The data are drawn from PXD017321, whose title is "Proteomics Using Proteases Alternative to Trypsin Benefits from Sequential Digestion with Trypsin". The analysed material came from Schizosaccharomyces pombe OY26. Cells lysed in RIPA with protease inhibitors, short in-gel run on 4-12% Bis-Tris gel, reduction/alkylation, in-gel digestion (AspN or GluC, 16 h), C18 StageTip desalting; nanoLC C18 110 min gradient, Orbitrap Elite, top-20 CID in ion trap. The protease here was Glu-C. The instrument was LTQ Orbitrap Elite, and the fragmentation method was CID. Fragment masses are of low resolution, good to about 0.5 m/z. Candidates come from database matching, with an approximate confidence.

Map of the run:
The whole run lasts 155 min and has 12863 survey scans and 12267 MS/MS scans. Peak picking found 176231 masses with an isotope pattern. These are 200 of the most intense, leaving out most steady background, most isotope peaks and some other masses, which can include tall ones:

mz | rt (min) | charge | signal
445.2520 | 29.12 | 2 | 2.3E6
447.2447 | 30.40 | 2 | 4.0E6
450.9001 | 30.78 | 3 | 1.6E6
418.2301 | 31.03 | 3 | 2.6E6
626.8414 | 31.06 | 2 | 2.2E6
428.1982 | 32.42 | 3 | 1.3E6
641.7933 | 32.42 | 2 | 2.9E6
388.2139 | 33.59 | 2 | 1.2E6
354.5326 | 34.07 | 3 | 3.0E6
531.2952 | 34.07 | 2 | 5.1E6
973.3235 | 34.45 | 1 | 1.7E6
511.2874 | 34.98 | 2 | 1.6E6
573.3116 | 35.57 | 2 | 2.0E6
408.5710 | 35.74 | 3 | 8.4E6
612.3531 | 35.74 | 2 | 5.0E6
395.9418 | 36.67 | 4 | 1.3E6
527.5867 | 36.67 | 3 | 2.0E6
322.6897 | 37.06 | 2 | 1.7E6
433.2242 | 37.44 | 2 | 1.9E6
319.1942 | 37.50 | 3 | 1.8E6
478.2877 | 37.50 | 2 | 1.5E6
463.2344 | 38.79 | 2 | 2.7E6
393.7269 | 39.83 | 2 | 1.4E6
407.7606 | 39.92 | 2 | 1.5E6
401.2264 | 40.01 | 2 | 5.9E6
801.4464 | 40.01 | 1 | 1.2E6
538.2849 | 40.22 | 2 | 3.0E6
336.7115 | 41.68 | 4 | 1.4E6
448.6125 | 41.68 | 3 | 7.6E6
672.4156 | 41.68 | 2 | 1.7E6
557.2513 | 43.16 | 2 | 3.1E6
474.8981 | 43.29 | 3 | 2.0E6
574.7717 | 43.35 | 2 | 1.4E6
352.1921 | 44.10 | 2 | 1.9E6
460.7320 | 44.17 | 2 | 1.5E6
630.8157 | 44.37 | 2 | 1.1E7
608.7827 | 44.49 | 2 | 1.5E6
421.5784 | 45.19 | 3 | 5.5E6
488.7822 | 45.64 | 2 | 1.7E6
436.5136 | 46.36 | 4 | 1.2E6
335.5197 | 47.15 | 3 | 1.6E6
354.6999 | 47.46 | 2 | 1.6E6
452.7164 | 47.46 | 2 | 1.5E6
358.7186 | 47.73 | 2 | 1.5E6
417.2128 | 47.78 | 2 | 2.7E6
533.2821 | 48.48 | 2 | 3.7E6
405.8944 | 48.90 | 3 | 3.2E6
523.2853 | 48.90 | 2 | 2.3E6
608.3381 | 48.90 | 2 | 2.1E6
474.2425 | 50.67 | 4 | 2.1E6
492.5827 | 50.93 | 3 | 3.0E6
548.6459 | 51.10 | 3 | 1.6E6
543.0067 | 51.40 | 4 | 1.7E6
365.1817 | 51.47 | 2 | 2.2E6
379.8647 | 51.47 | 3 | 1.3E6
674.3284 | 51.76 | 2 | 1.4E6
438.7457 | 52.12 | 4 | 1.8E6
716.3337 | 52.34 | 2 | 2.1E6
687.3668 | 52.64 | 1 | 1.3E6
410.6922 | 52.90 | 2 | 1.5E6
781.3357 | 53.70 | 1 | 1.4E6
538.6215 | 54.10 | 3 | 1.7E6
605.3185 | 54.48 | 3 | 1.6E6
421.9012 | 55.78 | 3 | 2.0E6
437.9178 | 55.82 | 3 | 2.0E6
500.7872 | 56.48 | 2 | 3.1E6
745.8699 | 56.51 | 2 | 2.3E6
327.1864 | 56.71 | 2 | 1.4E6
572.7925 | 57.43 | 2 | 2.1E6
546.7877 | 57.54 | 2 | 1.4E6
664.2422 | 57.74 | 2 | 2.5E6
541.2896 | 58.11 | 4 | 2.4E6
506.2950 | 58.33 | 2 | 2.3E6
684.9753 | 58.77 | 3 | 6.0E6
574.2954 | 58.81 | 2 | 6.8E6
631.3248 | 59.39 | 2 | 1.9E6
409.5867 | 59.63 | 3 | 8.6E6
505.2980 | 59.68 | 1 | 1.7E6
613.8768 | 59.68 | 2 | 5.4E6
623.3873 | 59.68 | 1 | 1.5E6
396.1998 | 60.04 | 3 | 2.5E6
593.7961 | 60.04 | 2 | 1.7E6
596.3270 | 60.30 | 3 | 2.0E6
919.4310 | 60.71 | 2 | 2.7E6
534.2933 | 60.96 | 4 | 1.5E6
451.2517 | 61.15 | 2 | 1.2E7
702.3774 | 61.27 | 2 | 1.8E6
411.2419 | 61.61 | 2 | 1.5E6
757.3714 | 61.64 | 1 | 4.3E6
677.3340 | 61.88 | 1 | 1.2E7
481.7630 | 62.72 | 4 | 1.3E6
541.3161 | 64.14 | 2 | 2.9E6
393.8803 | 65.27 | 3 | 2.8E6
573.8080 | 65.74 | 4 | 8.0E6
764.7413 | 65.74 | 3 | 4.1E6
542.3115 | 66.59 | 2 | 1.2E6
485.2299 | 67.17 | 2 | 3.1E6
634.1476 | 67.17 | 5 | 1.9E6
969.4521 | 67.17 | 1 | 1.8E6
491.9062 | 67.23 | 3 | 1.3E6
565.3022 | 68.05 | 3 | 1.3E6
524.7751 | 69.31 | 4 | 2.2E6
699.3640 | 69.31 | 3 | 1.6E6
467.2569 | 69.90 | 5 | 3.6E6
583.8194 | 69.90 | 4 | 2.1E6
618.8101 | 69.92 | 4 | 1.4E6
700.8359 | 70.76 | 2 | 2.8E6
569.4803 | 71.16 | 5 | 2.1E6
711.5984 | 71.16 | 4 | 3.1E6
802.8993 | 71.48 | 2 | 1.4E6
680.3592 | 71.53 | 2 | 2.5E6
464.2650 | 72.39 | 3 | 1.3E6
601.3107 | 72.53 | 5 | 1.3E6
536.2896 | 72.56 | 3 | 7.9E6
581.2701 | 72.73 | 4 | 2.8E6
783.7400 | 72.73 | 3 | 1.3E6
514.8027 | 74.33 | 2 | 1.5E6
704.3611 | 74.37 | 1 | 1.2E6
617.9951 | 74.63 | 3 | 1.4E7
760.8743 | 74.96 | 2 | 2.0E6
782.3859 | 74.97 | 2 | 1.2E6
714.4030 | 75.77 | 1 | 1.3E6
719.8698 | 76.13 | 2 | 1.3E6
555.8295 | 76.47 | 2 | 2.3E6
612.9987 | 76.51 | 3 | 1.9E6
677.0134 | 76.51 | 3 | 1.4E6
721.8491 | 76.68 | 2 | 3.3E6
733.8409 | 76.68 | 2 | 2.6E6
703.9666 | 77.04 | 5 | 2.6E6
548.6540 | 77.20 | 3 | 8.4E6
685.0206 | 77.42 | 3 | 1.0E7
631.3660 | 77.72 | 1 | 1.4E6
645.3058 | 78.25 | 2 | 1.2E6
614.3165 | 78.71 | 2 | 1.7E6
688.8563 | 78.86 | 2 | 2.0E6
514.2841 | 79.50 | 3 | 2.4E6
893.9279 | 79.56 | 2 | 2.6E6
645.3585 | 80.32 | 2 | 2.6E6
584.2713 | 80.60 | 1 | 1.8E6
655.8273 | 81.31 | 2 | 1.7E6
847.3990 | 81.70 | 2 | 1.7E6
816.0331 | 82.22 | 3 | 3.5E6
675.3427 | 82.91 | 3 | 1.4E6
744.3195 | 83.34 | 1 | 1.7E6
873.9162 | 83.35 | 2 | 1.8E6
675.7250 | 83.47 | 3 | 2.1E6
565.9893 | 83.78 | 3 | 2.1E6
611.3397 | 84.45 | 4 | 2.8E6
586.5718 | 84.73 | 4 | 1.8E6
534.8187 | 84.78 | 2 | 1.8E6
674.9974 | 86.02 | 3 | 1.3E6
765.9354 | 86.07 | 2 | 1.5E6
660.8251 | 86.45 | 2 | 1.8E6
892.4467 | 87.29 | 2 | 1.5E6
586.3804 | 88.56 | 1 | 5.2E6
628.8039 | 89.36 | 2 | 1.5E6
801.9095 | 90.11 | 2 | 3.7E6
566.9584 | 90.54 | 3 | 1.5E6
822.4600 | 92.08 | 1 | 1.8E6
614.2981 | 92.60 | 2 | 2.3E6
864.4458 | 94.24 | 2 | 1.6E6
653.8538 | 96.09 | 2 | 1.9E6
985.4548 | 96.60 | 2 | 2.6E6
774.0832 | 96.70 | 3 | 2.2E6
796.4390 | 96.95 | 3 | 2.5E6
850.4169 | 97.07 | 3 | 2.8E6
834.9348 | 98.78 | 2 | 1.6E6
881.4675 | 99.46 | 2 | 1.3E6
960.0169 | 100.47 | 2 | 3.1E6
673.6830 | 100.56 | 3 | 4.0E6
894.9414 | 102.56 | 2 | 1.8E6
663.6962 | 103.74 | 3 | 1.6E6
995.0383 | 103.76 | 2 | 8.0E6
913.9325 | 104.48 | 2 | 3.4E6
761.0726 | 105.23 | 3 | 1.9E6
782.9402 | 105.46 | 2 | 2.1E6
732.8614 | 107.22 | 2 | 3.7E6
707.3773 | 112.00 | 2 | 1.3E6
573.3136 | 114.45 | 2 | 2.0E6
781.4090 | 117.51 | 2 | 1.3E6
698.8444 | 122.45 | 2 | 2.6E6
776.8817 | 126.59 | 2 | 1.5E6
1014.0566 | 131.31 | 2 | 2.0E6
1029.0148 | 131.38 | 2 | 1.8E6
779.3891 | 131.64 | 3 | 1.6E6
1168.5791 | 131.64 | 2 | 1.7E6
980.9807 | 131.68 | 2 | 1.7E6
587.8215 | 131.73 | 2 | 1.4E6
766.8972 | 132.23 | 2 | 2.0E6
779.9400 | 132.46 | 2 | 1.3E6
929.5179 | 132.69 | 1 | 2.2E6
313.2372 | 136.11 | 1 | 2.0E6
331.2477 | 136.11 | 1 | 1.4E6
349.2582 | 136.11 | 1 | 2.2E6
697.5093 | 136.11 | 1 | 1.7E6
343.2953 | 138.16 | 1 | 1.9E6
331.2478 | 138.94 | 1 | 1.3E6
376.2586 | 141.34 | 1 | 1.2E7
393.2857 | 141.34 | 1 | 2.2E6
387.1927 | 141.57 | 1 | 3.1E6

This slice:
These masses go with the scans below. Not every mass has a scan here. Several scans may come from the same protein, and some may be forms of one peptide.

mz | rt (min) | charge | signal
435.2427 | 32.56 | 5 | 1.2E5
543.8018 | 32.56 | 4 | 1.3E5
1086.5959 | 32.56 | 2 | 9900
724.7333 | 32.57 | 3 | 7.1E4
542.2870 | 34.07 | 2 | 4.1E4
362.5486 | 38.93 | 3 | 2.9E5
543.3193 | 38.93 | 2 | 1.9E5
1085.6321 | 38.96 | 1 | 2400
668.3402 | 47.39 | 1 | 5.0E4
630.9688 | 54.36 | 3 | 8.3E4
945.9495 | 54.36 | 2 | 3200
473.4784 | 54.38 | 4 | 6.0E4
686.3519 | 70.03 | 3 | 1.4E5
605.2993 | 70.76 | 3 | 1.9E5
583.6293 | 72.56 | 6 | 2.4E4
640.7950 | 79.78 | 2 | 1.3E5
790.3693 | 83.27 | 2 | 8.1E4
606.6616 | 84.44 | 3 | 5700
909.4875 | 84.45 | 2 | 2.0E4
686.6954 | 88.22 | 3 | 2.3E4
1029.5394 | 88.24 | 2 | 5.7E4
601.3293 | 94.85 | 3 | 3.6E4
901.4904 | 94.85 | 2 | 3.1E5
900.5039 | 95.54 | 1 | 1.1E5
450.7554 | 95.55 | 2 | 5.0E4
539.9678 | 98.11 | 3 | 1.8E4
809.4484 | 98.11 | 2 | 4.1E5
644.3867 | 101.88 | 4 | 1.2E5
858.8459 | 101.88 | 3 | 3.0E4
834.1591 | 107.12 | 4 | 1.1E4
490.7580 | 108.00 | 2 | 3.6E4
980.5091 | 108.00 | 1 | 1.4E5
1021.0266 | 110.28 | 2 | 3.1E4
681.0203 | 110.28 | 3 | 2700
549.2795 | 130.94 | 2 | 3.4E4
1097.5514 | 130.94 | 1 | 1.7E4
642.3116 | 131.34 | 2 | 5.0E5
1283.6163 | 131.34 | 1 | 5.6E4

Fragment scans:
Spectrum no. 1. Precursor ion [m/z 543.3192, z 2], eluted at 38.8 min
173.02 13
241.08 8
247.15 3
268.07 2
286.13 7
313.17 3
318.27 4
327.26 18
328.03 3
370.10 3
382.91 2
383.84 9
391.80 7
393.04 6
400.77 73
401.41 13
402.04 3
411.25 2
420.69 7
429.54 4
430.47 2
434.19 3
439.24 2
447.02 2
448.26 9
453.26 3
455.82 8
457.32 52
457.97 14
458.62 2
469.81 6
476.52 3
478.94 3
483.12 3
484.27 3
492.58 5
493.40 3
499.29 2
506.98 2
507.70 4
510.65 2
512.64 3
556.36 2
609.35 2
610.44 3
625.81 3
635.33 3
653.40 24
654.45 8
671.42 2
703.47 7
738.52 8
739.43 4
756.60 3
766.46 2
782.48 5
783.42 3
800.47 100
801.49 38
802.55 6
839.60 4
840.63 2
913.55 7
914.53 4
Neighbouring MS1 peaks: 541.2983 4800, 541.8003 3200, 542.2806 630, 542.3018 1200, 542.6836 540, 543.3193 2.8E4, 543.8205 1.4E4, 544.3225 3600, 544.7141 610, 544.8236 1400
Annotation: [(800.47, "y7"), (400.77, "y7^2+"), (457.32, "y8^2+"), (801.49, "y7 isotope"), (173.02, "b2"), (448.26, "y8-18^2+"), (738.52, "b7"), (286.13, "b3"), (913.55, "y8"), (703.47, "y6"), (782.48, "y7-18"), (739.43, "b7 isotope"), (839.60, "b8"), (914.53, "y8 isotope"), (247.15, "y2"), (610.44, "b6"), (840.63, "b8 isotope")]
Hits: {"TALPARKTVE": "99%"}
From: Heat shock protein 70 homolog C57A7.12 (SPAC57A7.12, P87142)

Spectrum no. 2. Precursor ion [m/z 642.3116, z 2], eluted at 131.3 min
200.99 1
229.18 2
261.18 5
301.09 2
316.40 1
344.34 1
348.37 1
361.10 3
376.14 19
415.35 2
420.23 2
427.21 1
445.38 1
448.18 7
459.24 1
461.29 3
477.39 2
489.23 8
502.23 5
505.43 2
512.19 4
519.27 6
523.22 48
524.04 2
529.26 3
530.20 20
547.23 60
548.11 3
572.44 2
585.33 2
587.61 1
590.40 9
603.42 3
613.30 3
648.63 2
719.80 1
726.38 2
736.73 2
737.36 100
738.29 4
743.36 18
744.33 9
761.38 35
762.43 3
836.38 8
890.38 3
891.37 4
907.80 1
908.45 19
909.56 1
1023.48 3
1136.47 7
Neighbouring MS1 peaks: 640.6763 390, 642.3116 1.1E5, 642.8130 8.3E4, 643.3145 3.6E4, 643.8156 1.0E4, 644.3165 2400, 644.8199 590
Annotation: [(737.36, "y6"), (547.23, "b5"), (523.22, "y4"), (761.38, "b7"), (530.20, "b5-17"), (376.14, "y3"), (908.45, "b8"), (743.36, "b7-18"), (836.38, "y7"), (1136.47, "b10"), (448.18, "b4"), (519.27, "a5"), (261.18, "y2"), (738.29, "y6 isotope"), (891.37, "b8-17"), (1023.48, "b9"), (762.43, "b7 isotope"), (529.26, "b5-18"), (548.11, "b5 isotope"), (890.38, "b8-18"), (420.23, "a4"), (524.04, "y4 isotope"), (301.09, "b3"), (909.56, "b8 isotope")]
Hits: {"GENFVTIFDIE": "99%"}
From: Heat shock protein 70 homolog C57A7.12 (SPAC57A7.12, P87142)

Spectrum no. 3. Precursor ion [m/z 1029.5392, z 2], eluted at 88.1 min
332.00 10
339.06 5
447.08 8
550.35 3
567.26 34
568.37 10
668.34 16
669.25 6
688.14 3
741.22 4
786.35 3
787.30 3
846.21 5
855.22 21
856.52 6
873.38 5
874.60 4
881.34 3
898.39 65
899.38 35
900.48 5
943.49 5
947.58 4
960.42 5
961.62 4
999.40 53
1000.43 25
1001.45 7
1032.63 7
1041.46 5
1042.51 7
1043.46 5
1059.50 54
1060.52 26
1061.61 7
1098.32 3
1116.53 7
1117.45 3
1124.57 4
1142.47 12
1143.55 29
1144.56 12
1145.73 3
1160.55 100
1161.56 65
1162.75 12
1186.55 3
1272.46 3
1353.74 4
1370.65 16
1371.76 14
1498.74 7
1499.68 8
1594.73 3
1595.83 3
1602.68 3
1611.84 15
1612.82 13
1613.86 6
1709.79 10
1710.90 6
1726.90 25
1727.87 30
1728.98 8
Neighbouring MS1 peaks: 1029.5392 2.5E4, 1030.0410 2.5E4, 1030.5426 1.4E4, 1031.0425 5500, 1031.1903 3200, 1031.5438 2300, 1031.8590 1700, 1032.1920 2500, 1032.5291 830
Annotation: [(1160.55, "b11"), (898.39, "y8"), (1161.56, "b11 isotope"), (1059.50, "b10"), (999.40, "y9"), (899.38, "y8 isotope"), (1727.87, "b16 isotope"), (1143.55, "b11-17"), (1060.52, "b10 isotope"), (1726.90, "b16"), (1000.43, "y9 isotope"), (1370.65, "b13"), (1611.84, "b15"), (1371.76, "b13 isotope"), (1612.82, "b15 isotope"), (1142.47, "b11-18"), (1144.56, "b11-17 isotope"), (1709.79, "b16-17"), (332.00, "y3"), (447.08, "y4"), (1499.68, "b14 isotope"), (1498.74, "b14"), (1042.51, "b10-17"), (856.52, "b8-17"), (1710.90, "b16-17 isotope"), (960.42, "b9"), (1043.46, "b10-17 isotope"), (873.38, "b8"), (1041.46, "b10-18"), (943.49, "b9-17"), (1353.74, "b13-17"), (1594.73, "b15-17"), (786.35, "b7"), (1595.83, "b15-17 isotope"), (688.14, "y6"), (881.34, "y8-17"), (1602.68, "y15"), (1272.46, "y12")]
Hits: {"QTIIRSSSSVTPLQLDPSE": "99%"}
From: Heat shock protein 70 homolog C57A7.12 (SPAC57A7.12, P87142)

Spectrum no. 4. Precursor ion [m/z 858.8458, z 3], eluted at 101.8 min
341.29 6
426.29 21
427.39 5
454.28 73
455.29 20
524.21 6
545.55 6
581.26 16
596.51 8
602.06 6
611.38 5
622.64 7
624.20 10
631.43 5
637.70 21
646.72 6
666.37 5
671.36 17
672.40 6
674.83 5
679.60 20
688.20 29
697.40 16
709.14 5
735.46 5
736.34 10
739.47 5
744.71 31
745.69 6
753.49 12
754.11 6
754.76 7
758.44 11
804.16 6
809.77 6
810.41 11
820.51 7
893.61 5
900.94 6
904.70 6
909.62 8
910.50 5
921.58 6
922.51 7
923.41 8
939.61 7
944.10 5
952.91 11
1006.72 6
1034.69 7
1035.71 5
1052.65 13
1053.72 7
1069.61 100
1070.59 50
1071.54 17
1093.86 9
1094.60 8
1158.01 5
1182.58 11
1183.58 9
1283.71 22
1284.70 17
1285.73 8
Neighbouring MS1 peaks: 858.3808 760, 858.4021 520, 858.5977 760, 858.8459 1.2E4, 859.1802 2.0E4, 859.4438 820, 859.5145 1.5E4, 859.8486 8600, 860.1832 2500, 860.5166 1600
Annotation: [(1069.61, "y10"), (454.28, "b4"), (1070.59, "y10 isotope"), (744.71, "b14-18^2+"), (688.20, "b13-18^2+"), (1283.71, "y12"), (637.70, "b12-18^2+"), (455.29, "b4 isotope"), (679.60, "b6"), (671.36, "y6"), (1284.70, "y12 isotope"), (697.40, "b13^2+"), (753.49, "b14^2+"), (952.91, "b18^2+"), (758.44, "y7"), (1182.58, "y11"), (1093.86, "b21^2+"), (1183.58, "y11 isotope"), (939.61, "y18-18^2+"), (1006.72, "b9"), (672.40, "y6 isotope"), (341.29, "b3"), (893.61, "b8")]
Hits: {"RIAIPKTLIATITLPDVSPNAKIE": "99%"}
From: Heat shock protein 70 homolog C57A7.12 (SPAC57A7.12, P87142)

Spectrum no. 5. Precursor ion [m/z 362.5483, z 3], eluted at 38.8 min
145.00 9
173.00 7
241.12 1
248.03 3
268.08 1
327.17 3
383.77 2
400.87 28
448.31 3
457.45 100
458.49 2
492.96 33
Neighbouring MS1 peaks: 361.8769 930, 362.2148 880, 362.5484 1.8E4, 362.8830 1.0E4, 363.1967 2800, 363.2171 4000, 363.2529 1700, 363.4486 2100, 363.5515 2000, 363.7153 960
Same neutral mass as scan 1, in a different charge state and at about the same time. Shared peaks include scan 1's b2, y7^2+ and y8^2+.
Annotation: [(457.45, "y8^2+"), (492.96, "y9^2+"), (400.87, "y7^2+"), (145.00, "a2"), (173.00, "b2"), (448.31, "y8-18^2+")]
Hits: {"TALPARKTVE": "90%"}
From: Heat shock protein 70 homolog C57A7.12 (SPAC57A7.12, P87142)

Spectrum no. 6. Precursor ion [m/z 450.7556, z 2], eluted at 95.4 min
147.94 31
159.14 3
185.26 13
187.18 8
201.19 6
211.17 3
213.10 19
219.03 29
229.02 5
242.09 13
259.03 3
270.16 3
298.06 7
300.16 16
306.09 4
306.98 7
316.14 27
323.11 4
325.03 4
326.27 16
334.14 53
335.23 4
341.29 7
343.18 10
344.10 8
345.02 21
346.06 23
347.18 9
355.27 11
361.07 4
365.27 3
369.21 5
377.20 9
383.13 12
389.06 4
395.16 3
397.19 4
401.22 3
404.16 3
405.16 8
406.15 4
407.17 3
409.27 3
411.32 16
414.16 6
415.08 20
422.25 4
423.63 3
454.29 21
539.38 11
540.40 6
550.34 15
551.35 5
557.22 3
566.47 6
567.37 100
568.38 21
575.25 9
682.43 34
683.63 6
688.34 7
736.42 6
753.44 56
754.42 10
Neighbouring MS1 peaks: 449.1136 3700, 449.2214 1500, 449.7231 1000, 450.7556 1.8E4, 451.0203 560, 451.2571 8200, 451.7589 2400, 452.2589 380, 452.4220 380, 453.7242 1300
Annotation: [(567.37, "b5"), (753.44, "b7"), (334.14, "y3"), (682.43, "b6"), (147.94, "y1"), (219.03, "y2"), (316.14, "y3-18"), (454.29, "b4"), (568.38, "b5 isotope"), (213.10, "b2"), (326.27, "b3"), (550.34, "b5-17"), (185.26, "a2"), (539.38, "a5"), (754.42, "b7 isotope"), (575.25, "y5"), (688.34, "y6"), (683.63, "b6 isotope"), (736.42, "b7-17"), (551.35, "b5-17 isotope"), (557.22, "y5-18")]
Hits: {"LVLQIDAE": "99%"}
From: Heat shock protein 70 homolog C57A7.12 (SPAC57A7.12, P87142)

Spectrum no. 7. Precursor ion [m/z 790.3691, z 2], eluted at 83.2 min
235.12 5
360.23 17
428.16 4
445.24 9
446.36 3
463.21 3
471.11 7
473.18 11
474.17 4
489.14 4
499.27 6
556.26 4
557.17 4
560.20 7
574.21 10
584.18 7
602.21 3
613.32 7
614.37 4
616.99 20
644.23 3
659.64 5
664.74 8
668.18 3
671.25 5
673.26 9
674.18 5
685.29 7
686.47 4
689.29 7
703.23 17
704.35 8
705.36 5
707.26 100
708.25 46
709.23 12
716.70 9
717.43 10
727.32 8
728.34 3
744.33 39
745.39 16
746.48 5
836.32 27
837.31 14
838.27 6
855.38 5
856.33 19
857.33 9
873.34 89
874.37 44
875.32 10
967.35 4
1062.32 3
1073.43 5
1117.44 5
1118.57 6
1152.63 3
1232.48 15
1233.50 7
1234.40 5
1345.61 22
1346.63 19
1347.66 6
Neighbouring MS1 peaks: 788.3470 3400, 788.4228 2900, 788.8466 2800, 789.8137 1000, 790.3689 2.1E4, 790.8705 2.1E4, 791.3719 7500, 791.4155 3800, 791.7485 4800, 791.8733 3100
Annotation: [(707.26, "y6"), (873.34, "b8"), (708.25, "y6 isotope"), (874.37, "b8 isotope"), (744.33, "b7"), (836.32, "y7"), (1345.61, "b12"), (616.99, "b11^2+"), (856.33, "b8-17"), (1346.63, "b12 isotope"), (745.39, "b7 isotope"), (1232.48, "b11"), (837.31, "y7 isotope"), (673.26, "b12^2+"), (445.24, "y4-18"), (716.70, "b13^2+"), (857.33, "b8-17 isotope"), (727.32, "b7-17"), (1233.50, "b11 isotope"), (689.29, "y6-18"), (613.32, "b6"), (499.27, "b5"), (1117.44, "b10"), (855.38, "b8-18"), (235.12, "y2"), (967.35, "y8"), (614.37, "b6 isotope"), (428.16, "b4"), (446.36, "y4-18 isotope"), (728.34, "b7-17 isotope"), (463.21, "y4")]
Hits: {"AVEKANMEPFDISE": "99%"}
From: Heat shock protein 70 homolog C57A7.12 (SPAC57A7.12, P87142)

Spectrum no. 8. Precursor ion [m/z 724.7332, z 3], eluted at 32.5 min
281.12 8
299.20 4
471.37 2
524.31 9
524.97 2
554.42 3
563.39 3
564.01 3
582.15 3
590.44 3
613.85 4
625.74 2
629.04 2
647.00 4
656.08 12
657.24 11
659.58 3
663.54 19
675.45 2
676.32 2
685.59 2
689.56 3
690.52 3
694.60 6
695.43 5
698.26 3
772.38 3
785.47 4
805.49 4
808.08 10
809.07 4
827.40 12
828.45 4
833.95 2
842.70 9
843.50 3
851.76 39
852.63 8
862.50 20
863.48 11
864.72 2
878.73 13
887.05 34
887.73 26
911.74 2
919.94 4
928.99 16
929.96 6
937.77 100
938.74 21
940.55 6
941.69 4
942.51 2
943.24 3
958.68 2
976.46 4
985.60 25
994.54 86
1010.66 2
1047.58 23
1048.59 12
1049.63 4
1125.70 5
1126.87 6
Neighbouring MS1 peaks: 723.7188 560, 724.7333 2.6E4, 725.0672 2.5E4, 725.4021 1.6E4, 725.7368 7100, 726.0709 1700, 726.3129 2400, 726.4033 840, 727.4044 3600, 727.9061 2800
Annotation: [(937.77, "y19^2+"), (851.76, "y17^2+"), (887.05, "y18^2+"), (1047.58, "y11"), (862.50, "y9"), (928.99, "y19-17^2+ or y19-18^2+"), (656.08, "b13^2+"), (1048.59, "y11 isotope"), (863.48, "y9 isotope"), (808.08, "y16^2+"), (524.31, "y11^2+"), (842.70, "y17-18^2+"), (281.12, "b3-18"), (694.60, "y14^2+"), (1125.70, "b11"), (785.47, "b8"), (299.20, "b3"), (805.49, "y8"), (563.39, "b11^2+"), (772.38, "y15^2+"), (590.44, "y6"), (1010.66, "b10"), (471.37, "b5")]
Hits: {"GKLTASARPKDGKGTNVRGSTA": "99%"}
From: Heat shock protein 70 homolog C57A7.12 (SPAC57A7.12, P87142)

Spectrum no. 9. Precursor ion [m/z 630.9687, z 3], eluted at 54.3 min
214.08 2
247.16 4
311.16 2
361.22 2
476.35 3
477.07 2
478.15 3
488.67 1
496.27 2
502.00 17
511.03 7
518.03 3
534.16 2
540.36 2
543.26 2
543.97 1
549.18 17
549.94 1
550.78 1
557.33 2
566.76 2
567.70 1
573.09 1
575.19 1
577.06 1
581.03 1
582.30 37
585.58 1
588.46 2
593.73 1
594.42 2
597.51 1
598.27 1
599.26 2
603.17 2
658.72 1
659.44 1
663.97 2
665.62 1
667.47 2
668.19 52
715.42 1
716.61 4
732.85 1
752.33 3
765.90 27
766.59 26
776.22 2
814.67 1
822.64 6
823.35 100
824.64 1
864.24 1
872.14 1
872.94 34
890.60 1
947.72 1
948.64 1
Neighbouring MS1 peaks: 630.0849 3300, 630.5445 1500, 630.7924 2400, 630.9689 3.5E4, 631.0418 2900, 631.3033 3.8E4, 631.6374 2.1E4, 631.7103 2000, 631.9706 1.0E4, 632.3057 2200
Annotation: [(823.35, "b14^2+"), (668.19, "b11^2+"), (582.30, "b15^3+"), (765.90, "b13^2+"), (549.18, "b14^3+"), (511.03, "b13^3+"), (716.61, "b12^2+"), (247.16, "y2"), (476.35, "y12^3+"), (478.15, "b12^3+"), (557.33, "y5")]
Hits: {"LTLHHC[Carbamidomethyl]HYSANPVNVE": "90%"}
From: Heat shock protein 70 homolog C57A7.12 (SPAC57A7.12, P87142)

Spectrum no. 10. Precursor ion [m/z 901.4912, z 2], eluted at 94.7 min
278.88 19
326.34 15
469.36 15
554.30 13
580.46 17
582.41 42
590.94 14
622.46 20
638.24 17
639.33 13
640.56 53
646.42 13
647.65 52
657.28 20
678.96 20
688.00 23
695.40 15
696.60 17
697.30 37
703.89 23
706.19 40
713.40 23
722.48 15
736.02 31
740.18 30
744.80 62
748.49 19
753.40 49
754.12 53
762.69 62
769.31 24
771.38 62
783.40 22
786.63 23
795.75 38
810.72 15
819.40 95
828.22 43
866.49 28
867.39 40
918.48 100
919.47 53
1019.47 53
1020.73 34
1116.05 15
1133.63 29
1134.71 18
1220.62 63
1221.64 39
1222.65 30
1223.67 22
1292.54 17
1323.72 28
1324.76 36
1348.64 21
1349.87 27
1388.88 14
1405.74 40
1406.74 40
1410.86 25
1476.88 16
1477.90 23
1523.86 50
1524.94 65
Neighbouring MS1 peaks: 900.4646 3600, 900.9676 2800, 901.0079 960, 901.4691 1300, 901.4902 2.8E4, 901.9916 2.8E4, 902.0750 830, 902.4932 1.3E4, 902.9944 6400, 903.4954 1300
Annotation: [(918.48, "y8"), (1220.62, "y11"), (919.47, "y8 isotope"), (1019.47, "y9"), (1523.86, "b16"), (582.41, "b7"), (1405.74, "y14"), (1406.74, "y14 isotope"), (1221.64, "y11 isotope"), (795.75, "y16^2+"), (1133.63, "y10"), (1323.72, "b14"), (866.49, "b10-18"), (1410.86, "b15"), (783.40, "b9"), (1348.64, "y13"), (1134.71, "y10 isotope"), (580.46, "y5"), (1476.88, "y15"), (326.34, "b3"), (646.42, "y12^2+"), (554.30, "a7")]
Hits: {"VILAGGASNTPKLTSLME": "99%"}
From: Heat shock protein 70 homolog C57A7.12 (SPAC57A7.12, P87142)

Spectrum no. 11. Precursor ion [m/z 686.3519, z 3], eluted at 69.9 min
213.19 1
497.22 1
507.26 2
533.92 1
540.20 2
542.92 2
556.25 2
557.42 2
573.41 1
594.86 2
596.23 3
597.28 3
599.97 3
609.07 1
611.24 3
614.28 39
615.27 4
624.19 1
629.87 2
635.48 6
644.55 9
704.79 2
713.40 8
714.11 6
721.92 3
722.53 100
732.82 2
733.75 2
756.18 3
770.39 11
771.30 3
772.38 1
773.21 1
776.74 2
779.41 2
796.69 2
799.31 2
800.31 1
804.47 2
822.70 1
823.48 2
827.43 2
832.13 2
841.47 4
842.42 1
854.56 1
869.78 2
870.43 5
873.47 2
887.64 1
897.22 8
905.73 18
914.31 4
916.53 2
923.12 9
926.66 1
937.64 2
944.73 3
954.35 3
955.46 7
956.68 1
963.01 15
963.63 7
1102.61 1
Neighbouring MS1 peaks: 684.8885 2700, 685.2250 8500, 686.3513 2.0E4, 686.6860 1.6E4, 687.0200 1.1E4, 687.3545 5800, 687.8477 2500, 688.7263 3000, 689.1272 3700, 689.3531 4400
Annotation: no ion series assigned
Hits: not identified

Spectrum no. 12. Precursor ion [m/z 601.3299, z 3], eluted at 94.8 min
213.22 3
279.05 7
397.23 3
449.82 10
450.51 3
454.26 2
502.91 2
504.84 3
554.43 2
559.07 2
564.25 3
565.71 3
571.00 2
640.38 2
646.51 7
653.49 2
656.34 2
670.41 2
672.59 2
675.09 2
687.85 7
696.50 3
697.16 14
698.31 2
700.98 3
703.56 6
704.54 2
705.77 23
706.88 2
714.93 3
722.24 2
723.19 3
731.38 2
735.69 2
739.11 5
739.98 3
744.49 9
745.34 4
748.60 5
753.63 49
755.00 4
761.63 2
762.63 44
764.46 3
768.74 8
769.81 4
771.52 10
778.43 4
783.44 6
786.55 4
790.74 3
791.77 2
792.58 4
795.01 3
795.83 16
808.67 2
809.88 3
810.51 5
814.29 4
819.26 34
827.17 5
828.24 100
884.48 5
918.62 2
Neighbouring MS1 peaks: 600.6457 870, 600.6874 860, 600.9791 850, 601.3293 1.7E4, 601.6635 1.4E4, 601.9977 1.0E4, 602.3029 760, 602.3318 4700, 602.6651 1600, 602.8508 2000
The same neutral mass as scan 10, in a different charge state and at about the same time. Shared peaks include scan 10's b9, y8 and y16^2+.
Annotation: [(828.24, "b17^2+"), (753.63, "b16-18^2+"), (762.63, "b16^2+"), (819.26, "b17-18^2+"), (705.77, "b15^2+"), (795.83, "y16^2+"), (697.16, "b15-18^2+"), (279.05, "y2"), (783.44, "b9"), (884.48, "b10"), (397.23, "b4"), (213.22, "b2"), (918.62, "y8"), (454.26, "b5")]
Hits: {"VILAGGASNTPKLTSLME": "99%"}
From: Heat shock protein 70 homolog C57A7.12 (SPAC57A7.12, P87142)

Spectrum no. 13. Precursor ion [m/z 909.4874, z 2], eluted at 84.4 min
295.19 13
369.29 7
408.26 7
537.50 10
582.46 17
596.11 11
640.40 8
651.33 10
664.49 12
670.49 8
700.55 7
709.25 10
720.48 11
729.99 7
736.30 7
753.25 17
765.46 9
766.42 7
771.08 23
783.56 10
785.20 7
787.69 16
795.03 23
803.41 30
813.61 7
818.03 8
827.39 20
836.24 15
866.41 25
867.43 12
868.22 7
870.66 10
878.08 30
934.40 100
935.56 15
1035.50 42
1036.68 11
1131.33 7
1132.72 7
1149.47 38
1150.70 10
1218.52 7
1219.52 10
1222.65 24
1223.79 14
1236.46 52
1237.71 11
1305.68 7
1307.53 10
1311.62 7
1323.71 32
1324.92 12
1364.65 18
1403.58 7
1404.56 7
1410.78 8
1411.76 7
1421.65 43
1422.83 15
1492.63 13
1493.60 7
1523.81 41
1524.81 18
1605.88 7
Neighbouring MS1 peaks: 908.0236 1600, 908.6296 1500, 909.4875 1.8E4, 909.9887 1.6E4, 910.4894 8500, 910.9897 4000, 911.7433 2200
Relative to scan 12, the neutral mass is about 15.99 Da heavier. Shifted by that mass, divided by the ion's charge: that scan's y2 to 295.19, y8 to 934.40, y16^2+ to 803.41.
Annotation: [(934.40, "y8"), (1236.46, "y11"), (1421.65, "y14"), (1035.50, "y9"), (1523.81, "b16"), (1149.47, "y10"), (1323.71, "b14"), (803.41, "y16^2+"), (866.41, "b10-18"), (1222.65, "b13"), (1364.65, "y13"), (1524.81, "b16 isotope"), (582.46, "b7"), (935.56, "y8 isotope"), (1422.83, "y14 isotope"), (1223.79, "b13 isotope"), (295.19, "y2"), (1492.63, "y15"), (596.11, "y5"), (1036.68, "y9 isotope"), (651.33, "b8-18"), (1219.52, "y11-17"), (709.25, "y6"), (1307.53, "y12"), (765.46, "b9-18"), (1410.78, "b15"), (1404.56, "y14-17"), (1305.68, "b14-18"), (1493.60, "y15 isotope"), (1605.88, "y16"), (369.29, "a4"), (1403.58, "y14-18"), (408.26, "y3"), (1411.76, "b15 isotope"), (1218.52, "y11-18")]
Hits: {"VILAGGASNTPKLTSLM[Oxidation]E": "99%"}
From: Heat shock protein 70 homolog C57A7.12 (SPAC57A7.12, P87142)

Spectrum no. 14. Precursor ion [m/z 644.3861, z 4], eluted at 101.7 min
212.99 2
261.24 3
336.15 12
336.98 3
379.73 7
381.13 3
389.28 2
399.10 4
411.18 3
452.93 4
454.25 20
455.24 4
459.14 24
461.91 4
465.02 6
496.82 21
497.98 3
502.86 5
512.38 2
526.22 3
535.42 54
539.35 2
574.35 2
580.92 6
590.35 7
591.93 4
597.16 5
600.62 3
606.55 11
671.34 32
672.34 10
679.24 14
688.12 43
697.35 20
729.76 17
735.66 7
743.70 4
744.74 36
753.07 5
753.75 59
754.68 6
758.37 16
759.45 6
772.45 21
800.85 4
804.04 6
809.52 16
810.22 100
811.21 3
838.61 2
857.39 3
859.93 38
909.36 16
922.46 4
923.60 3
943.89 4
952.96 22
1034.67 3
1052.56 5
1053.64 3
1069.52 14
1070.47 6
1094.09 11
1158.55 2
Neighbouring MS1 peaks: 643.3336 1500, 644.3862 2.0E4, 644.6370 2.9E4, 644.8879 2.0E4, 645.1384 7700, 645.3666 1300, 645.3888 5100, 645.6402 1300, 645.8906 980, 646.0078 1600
The same neutral mass as scan 4, in a different charge state and at about the same time. Recurring here: that scan's b4, b13^2+, b14^2+, b18^2+, b21^2+, y6, y7 and y10.
Annotation: [(810.22, "b23^3+"), (753.75, "b14^2+"), (535.42, "y10^2+ or b15^3+"), (688.12, "b13-18^2+"), (859.93, "b16^2+"), (671.34, "y6"), (952.96, "b18^2+"), (772.45, "b22^3+"), (454.25, "b4"), (697.35, "b13^2+"), (729.76, "b21^3+"), (758.37, "y7"), (909.36, "b17^2+"), (1069.52, "y10"), (336.15, "y6^2+"), (606.55, "b17^3+"), (1094.09, "b21^2+"), (672.34, "y6 isotope"), (379.73, "y7^2+"), (759.45, "y7 isotope"), (1070.47, "y10 isotope"), (455.24, "b4 isotope"), (591.93, "y11^2+"), (857.39, "y8"), (261.24, "y2"), (389.28, "y3"), (574.35, "y5"), (539.35, "b10^2+")]
Hits: {"RIAIPKTLIATITLPDVSPNAKIE": "99%"}
From: Heat shock protein 70 homolog C57A7.12 (SPAC57A7.12, P87142)

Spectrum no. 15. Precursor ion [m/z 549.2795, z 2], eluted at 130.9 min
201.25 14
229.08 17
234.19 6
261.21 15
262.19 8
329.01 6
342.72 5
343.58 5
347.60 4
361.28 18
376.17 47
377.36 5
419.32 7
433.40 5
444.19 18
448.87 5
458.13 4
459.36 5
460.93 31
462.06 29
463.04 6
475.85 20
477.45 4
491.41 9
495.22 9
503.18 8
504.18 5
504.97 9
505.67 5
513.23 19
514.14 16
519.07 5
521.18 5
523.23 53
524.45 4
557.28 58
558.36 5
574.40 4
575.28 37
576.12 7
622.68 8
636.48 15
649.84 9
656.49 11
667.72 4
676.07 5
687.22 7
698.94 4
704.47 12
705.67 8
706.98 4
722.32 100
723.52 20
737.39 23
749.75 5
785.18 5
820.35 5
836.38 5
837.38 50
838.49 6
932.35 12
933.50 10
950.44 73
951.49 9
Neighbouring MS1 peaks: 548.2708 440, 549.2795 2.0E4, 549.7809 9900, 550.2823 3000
Against scan 2, this peptide measures about 186.06 Da lighter. Recurring here: that scan's y2, y3, y4, y6 and y7. Moved by the same mass: scan 2's b5 to 361.28 (b3 here), b7 to 575.28 (b5 here), b8 to 722.32 (b6 here), b9 to 837.38 (b7 here), b10 to 950.44 (b8 here).
Annotation: [(722.32, "b6"), (950.44, "b8"), (557.28, "b5-18"), (523.23, "y4"), (837.38, "b7"), (376.17, "y3"), (575.28, "b5"), (737.39, "y6"), (444.19, "b4-18"), (361.28, "b3"), (261.21, "y2"), (951.49, "b8 isotope"), (576.12, "b5 isotope"), (234.19, "a2"), (838.49, "b7 isotope"), (820.35, "b7-17"), (377.36, "y3 isotope"), (836.38, "y7")]
Hits: {"NFVTIFDIE": "99%"}
From: Heat shock protein 70 homolog C57A7.12 (SPAC57A7.12, P87142)

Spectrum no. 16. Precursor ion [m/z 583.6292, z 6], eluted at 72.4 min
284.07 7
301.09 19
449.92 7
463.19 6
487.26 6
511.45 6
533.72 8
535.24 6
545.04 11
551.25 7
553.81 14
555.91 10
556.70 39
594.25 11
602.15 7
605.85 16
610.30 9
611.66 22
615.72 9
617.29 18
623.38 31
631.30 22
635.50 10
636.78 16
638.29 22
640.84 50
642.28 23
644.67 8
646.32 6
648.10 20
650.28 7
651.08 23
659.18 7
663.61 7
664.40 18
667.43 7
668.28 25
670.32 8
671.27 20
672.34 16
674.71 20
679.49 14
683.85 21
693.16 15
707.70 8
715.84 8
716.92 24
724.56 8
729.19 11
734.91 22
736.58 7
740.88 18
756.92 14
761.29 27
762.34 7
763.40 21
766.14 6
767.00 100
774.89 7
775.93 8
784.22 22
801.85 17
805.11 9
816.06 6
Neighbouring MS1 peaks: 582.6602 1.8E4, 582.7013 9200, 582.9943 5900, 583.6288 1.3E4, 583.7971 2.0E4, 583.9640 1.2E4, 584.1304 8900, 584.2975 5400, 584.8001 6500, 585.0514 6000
Annotation: [(623.38, "b17^3+"), (638.29, "b6-18"), (301.09, "b2"), (775.93, "b14^2+"), (715.84, "y12^2+"), (449.92, "y8^2+"), (487.26, "y4"), (816.06, "y14^2+")]
Hits: {"YHGVQARGQLVRNADNSVTNFRDLLGKSHDE": "99%"}
From: Heat shock protein 70 homolog C57A7.12 (SPAC57A7.12, P87142)

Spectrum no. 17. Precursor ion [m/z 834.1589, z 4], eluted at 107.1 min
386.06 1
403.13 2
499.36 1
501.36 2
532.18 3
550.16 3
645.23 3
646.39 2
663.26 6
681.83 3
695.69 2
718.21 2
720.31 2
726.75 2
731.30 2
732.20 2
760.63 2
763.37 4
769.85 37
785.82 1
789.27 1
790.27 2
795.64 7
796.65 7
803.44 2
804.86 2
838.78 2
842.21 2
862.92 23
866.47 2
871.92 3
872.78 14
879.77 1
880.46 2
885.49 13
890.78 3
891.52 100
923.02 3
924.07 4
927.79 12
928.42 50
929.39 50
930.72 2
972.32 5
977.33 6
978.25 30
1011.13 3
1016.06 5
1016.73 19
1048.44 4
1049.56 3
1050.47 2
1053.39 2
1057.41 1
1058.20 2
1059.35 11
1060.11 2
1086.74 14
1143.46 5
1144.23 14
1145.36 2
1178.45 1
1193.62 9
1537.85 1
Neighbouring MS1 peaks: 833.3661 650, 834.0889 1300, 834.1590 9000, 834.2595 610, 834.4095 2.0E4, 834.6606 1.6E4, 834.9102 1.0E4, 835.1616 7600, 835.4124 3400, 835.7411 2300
Annotation: no ion series assigned
Hits: not identified

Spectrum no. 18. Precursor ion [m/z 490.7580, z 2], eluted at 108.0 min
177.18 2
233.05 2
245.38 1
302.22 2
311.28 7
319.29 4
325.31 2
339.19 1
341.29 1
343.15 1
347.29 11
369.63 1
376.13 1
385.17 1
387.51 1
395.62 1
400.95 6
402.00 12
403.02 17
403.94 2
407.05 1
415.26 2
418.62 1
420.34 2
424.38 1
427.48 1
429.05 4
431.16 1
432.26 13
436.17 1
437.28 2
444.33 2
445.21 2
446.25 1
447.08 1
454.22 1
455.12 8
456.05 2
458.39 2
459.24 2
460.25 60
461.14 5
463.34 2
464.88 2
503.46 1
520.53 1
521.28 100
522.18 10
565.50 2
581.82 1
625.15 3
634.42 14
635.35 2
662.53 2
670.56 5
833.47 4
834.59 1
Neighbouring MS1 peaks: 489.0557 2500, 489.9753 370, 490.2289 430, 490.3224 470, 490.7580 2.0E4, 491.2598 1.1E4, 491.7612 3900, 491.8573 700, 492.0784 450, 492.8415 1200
Annotation: [(521.28, "y4"), (460.25, "b5"), (634.42, "y5"), (432.26, "a5"), (347.29, "b4"), (522.18, "y4 isotope"), (311.28, "y2"), (670.56, "b7"), (461.14, "b5 isotope"), (833.47, "b8"), (319.29, "a4"), (635.35, "y5 isotope")]
Hits: {"GAAFIPIYE": "99%"}
From: Heat shock protein 70 homolog C57A7.12 (SPAC57A7.12, P87142)

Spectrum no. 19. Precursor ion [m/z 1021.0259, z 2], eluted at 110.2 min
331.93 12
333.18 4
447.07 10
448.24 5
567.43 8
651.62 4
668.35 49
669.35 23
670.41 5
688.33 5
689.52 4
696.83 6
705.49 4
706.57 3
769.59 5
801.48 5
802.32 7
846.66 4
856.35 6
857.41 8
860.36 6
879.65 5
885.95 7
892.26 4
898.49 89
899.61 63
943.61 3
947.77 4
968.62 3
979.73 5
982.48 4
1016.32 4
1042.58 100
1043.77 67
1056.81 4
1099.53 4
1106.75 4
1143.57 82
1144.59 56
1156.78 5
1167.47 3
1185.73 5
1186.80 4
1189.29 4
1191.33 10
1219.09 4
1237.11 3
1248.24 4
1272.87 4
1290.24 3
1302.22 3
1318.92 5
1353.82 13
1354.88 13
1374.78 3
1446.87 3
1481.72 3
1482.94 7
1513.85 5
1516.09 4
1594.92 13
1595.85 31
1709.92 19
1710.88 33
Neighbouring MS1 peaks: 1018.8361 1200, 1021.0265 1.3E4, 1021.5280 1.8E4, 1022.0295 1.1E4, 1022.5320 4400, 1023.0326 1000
Against scan 3, this peptide measures about 17.03 Da lighter. Recurring here: scan 3's y4, y6 and y8. Moved by the same mass: that scan's b8 to 856.35, b9 to 943.61, b10 to 1042.58, b11 to 1143.57, b13 to 1353.82.
Annotation: [(1042.58, "b10"), (898.49, "y8"), (1143.57, "b11"), (1043.77, "b10 isotope"), (899.61, "y8 isotope"), (1144.59, "b11 isotope"), (668.35, "b13-18^2+"), (1709.92, "b16"), (1594.92, "b15"), (1353.82, "b13"), (1354.88, "b13 isotope"), (447.07, "y4"), (567.43, "a5"), (856.35, "b8"), (688.33, "y6"), (801.48, "y7"), (1185.73, "y11"), (982.48, "y9-17"), (1186.80, "y11 isotope"), (1481.72, "b14"), (943.61, "b9")]
Hits: {"[Gln->pyro-Glu]-QTIIRSSSSVTPLQLDPSE": "99%"}
From: Heat shock protein 70 homolog C57A7.12 (SPAC57A7.12, P87142)

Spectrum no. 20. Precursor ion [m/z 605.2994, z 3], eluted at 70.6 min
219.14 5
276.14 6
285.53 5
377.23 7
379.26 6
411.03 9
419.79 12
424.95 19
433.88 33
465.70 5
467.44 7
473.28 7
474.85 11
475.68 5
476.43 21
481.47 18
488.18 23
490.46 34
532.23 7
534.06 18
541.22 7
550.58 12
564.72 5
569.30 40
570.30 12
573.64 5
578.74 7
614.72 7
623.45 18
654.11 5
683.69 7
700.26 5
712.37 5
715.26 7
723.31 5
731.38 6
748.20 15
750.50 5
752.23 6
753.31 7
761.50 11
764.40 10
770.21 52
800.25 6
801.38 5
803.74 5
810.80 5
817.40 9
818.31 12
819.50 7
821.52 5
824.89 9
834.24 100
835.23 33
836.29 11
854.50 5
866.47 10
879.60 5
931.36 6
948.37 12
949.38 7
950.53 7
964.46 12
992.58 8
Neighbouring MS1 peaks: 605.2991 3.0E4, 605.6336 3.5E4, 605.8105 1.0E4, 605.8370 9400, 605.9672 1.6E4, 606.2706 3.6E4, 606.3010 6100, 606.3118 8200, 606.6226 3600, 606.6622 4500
Annotation: [(834.24, "b15^2+"), (770.21, "b14^2+"), (569.30, "b5"), (490.46, "b9^2+"), (433.88, "b8^2+"), (424.95, "b8-18^2+"), (481.47, "b9-18^2+"), (623.45, "y11^2+"), (534.06, "b10^2+"), (748.20, "y6"), (818.31, "y7-17"), (570.30, "b5 isotope"), (948.37, "y8"), (474.85, "y8^2+"), (866.47, "b8"), (824.89, "b15-18^2+"), (753.31, "b7"), (377.23, "b7^2+"), (949.38, "y8 isotope"), (819.50, "y7-17 isotope"), (931.36, "y8-17"), (276.14, "y2"), (712.37, "b13^2+")]
Hits: {"GNRQIPSILSYHGDQE": "99%"}
From: Heat shock protein 70 homolog C57A7.12 (SPAC57A7.12, P87142)

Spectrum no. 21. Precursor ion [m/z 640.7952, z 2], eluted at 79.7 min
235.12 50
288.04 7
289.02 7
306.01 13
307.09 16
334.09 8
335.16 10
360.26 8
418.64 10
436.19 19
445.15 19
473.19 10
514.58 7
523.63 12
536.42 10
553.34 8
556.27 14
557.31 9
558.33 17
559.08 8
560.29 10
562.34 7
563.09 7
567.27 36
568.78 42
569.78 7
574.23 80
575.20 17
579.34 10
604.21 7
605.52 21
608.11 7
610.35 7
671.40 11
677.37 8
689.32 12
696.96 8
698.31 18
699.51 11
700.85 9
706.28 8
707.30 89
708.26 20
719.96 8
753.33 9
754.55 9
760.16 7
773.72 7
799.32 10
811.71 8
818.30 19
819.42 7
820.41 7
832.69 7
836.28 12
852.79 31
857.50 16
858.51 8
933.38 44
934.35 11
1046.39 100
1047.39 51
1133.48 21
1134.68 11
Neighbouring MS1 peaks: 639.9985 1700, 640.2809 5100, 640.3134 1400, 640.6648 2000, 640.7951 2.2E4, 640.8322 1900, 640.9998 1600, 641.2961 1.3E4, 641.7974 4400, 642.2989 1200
Compared with scan 7, the neutral mass is about 299.15 Da lighter. The peaks in common include that scan's y2, y6 and y7. Shifted by that mass: scan 7's b7 to 445.15 (b4 here), b8 to 574.23 (b5 here), b10 to 818.30 (b7 here), b11 to 933.38 (b8 here), b12 to 1046.39 (b9 here).
Annotation: [(1046.39, "b9"), (707.30, "y6"), (574.23, "b5"), (1047.39, "b9 isotope"), (235.12, "y2"), (933.38, "b8"), (567.27, "b10^2+"), (1133.48, "b10"), (708.26, "y6 isotope"), (818.30, "b7"), (445.15, "b4"), (575.20, "b5 isotope"), (556.27, "b5-18"), (836.28, "y7"), (934.35, "b8 isotope"), (671.40, "b6"), (819.42, "b7 isotope"), (610.35, "y5")]
Hits: {"KANMEPFDISE": "99%"}
From: Heat shock protein 70 homolog C57A7.12 (SPAC57A7.12, P87142)

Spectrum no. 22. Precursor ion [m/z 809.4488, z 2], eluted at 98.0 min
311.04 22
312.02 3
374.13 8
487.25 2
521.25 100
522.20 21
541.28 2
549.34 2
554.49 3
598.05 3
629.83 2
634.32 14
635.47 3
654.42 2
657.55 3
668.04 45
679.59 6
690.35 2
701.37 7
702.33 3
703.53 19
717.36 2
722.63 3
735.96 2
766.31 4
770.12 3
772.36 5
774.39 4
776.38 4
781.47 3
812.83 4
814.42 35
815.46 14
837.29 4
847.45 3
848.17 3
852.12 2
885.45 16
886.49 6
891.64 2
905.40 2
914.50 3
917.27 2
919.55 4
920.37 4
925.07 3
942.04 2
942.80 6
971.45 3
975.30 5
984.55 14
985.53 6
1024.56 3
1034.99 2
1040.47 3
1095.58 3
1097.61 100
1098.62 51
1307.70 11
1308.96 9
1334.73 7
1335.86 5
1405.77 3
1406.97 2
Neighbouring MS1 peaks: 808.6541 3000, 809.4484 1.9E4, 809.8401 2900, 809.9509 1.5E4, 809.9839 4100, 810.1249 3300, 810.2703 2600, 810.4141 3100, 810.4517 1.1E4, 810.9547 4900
Against scan 18, this peptide measures about 637.38 Da heavier. Recurring here: that scan's y2, y4 and y5. Shifted by that mass: that scan's b4 to 984.55 (b10 here), b5 to 1097.61 (b11 here), b7 to 1307.70 (b13 here).
Annotation: [(521.25, "y4"), (1097.61, "b11"), (1098.62, "b11 isotope"), (668.04, "y12^2+"), (311.04, "y2"), (522.20, "y4 isotope"), (703.53, "y13^2+"), (634.32, "y5"), (984.55, "b10"), (1307.70, "b13"), (1334.73, "y12"), (985.53, "b10 isotope"), (1335.86, "y12 isotope"), (766.31, "b8"), (635.47, "y5 isotope"), (1405.77, "y13"), (781.47, "y6"), (905.40, "y8-18")]
Hits: {"VIAPKEGAAFIPIYE": "99%"}
From: Heat shock protein 70 homolog C57A7.12 (SPAC57A7.12, P87142)

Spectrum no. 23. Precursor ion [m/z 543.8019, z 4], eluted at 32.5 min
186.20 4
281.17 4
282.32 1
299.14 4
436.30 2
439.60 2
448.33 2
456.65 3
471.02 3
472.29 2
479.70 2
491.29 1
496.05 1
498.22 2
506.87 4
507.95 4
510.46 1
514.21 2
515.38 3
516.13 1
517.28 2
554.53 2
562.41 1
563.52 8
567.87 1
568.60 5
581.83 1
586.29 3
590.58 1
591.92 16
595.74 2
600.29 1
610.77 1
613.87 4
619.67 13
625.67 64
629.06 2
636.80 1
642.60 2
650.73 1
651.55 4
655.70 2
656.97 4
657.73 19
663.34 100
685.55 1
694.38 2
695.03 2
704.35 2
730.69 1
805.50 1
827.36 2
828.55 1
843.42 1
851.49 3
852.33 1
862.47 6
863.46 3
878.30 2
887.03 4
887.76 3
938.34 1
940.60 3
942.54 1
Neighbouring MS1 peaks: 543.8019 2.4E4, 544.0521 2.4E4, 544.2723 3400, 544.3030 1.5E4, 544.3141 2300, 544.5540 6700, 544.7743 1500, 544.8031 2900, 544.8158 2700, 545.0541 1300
Same neutral mass as scan 8, in a different charge state and at about the same time. Shared peaks include that scan's b3, b11^2+, y9, y17^2+ and y18^2+.
Annotation: [(663.34, "y20^3+"), (625.67, "y19^3+"), (591.92, "b12^2+ or y18^3+"), (619.67, "y19-18^3+ or y19-17^3+"), (563.52, "b11^2+"), (862.47, "y9"), (281.17, "b3-18"), (186.20, "b2"), (299.14, "b3"), (887.03, "y18^2+"), (851.49, "y17^2+"), (863.46, "y9 isotope"), (704.35, "y7")]
Hits: {"GKLTASARPKDGKGTNVRGSTA": "99%"}
From: Heat shock protein 70 homolog C57A7.12 (SPAC57A7.12, P87142)

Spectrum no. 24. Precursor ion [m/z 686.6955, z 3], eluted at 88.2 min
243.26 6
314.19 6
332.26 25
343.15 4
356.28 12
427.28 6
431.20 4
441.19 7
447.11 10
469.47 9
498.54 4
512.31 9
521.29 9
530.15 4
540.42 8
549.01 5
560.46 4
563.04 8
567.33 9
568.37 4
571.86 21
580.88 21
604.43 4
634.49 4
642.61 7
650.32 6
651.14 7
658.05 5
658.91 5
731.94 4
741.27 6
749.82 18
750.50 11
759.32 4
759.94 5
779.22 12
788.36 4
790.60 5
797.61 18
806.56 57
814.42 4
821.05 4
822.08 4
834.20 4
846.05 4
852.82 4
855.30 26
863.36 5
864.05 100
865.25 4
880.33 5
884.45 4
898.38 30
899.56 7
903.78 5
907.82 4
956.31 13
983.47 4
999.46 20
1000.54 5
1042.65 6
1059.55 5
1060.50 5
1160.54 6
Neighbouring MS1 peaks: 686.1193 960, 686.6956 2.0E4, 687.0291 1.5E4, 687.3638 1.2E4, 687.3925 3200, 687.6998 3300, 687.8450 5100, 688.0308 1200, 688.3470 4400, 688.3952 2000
The same neutral mass as scan 3, at another charge and at about the same time. Shared peaks include that scan's b10, b11, y3, y4, y8 and y9.
Annotation: [(864.05, "b16^2+"), (806.56, "b15^2+"), (898.38, "y8"), (332.26, "y3"), (580.88, "b11^2+"), (571.86, "b11-18^2+"), (999.46, "y9"), (797.61, "b15-18^2+"), (749.82, "b14^2+"), (956.31, "b18^2+"), (447.11, "y4"), (521.29, "b10-18^2+"), (899.56, "y8 isotope"), (1160.54, "b11"), (314.19, "y3-18"), (1000.54, "y9 isotope"), (1059.55, "b10"), (343.15, "b3")]
Hits: {"QTIIRSSSSVTPLQLDPSE": "90%"}
From: Heat shock protein 70 homolog C57A7.12 (SPAC57A7.12, P87142)

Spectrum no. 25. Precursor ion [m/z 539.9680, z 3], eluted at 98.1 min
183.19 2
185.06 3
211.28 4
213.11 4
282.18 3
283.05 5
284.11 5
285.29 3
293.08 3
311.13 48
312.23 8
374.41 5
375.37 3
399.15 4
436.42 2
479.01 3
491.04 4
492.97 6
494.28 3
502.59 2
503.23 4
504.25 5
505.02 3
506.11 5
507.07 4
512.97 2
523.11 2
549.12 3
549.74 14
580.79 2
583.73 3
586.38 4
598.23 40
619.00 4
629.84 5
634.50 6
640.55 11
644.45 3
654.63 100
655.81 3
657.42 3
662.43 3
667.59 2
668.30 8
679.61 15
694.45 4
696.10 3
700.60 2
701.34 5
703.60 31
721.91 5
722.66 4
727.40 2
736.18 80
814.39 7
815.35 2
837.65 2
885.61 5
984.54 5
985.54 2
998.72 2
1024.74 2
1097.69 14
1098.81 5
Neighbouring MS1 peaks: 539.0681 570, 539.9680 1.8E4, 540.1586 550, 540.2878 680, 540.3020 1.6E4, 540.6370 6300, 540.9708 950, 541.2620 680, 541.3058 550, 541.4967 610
The same neutral mass as scan 22, in a different charge state and at about the same time. Recurring here: scan 22's b10, b11, y2, y5, y12^2+ and y13^2+.
Annotation: [(654.63, "b13^2+"), (736.18, "b14^2+"), (311.13, "y2"), (598.23, "b12^2+"), (703.60, "y13^2+"), (1097.69, "b11"), (549.74, "b11^2+"), (668.30, "y12^2+"), (634.50, "y5"), (492.97, "b10^2+"), (284.11, "b3"), (984.54, "b10"), (1098.81, "b11 isotope"), (503.23, "y4-18"), (213.11, "b2"), (293.08, "y2-18"), (837.65, "b9"), (985.54, "b10 isotope")]
Hits: {"VIAPKEGAAFIPIYE": "99%"}
From: Heat shock protein 70 homolog C57A7.12 (SPAC57A7.12, P87142)

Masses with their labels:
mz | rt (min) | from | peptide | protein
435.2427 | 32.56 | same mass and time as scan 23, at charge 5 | GKLTASARPKDGKGTNVRGSTA | SPAC57A7.12
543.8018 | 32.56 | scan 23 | GKLTASARPKDGKGTNVRGSTA | SPAC57A7.12
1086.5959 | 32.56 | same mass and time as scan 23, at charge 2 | GKLTASARPKDGKGTNVRGSTA | SPAC57A7.12
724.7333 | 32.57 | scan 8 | GKLTASARPKDGKGTNVRGSTA | SPAC57A7.12
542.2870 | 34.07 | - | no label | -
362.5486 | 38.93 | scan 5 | TALPARKTVE | SPAC57A7.12
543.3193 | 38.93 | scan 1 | TALPARKTVE | SPAC57A7.12
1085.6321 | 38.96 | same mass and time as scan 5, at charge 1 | TALPARKTVE | SPAC57A7.12
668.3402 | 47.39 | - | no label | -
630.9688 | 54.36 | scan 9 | LTLHHC[Carbamidomethyl]HYSANPVNVE | SPAC57A7.12
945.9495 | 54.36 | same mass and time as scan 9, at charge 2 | LTLHHC[Carbamidomethyl]HYSANPVNVE | SPAC57A7.12
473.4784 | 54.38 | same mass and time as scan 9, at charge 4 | LTLHHC[Carbamidomethyl]HYSANPVNVE | SPAC57A7.12
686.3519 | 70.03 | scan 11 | no label | -
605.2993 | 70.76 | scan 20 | GNRQIPSILSYHGDQE | SPAC57A7.12
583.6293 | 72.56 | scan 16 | YHGVQARGQLVRNADNSVTNFRDLLGKSHDE | SPAC57A7.12
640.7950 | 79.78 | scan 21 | KANMEPFDISE | SPAC57A7.12
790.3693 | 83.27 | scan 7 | AVEKANMEPFDISE | SPAC57A7.12
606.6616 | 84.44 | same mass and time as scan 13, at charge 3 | VILAGGASNTPKLTSLM[Oxidation]E | SPAC57A7.12
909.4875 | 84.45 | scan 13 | VILAGGASNTPKLTSLM[Oxidation]E | SPAC57A7.12
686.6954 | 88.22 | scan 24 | QTIIRSSSSVTPLQLDPSE | SPAC57A7.12
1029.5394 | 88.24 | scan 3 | QTIIRSSSSVTPLQLDPSE | SPAC57A7.12
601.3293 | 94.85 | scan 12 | VILAGGASNTPKLTSLME | SPAC57A7.12
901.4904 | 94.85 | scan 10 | VILAGGASNTPKLTSLME | SPAC57A7.12
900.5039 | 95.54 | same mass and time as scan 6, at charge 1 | LVLQIDAE | SPAC57A7.12
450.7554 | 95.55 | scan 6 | LVLQIDAE | SPAC57A7.12
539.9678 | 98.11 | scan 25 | VIAPKEGAAFIPIYE | SPAC57A7.12
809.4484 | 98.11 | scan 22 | VIAPKEGAAFIPIYE | SPAC57A7.12
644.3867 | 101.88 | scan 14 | RIAIPKTLIATITLPDVSPNAKIE | SPAC57A7.12
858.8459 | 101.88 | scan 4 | RIAIPKTLIATITLPDVSPNAKIE | SPAC57A7.12
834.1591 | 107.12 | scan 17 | no label | -
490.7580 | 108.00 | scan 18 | GAAFIPIYE | SPAC57A7.12
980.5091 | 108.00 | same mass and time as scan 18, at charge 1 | GAAFIPIYE | SPAC57A7.12
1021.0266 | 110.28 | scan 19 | [Gln->pyro-Glu]-QTIIRSSSSVTPLQLDPSE | SPAC57A7.12
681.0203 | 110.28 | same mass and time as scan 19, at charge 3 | [Gln->pyro-Glu]-QTIIRSSSSVTPLQLDPSE | SPAC57A7.12
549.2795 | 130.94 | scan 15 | NFVTIFDIE | SPAC57A7.12
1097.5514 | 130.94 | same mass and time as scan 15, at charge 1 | NFVTIFDIE | SPAC57A7.12
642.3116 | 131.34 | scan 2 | GENFVTIFDIE | SPAC57A7.12
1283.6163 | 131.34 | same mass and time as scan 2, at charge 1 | GENFVTIFDIE | SPAC57A7.12

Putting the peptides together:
- Scans 1, 2, 3, 4, 5, 6, 7, 8, 9, 10, 12, 13, 14, 15, 16, 18, 19, 20, 21, 22, 23, 24 and 25: 15 peptides of Heat shock protein 70 homolog C57A7.12 (SPAC57A7.12, P87142). These scans cover residues 54-116, 344-375, 381-399, 443-478 and 513-566 of its 566 residues.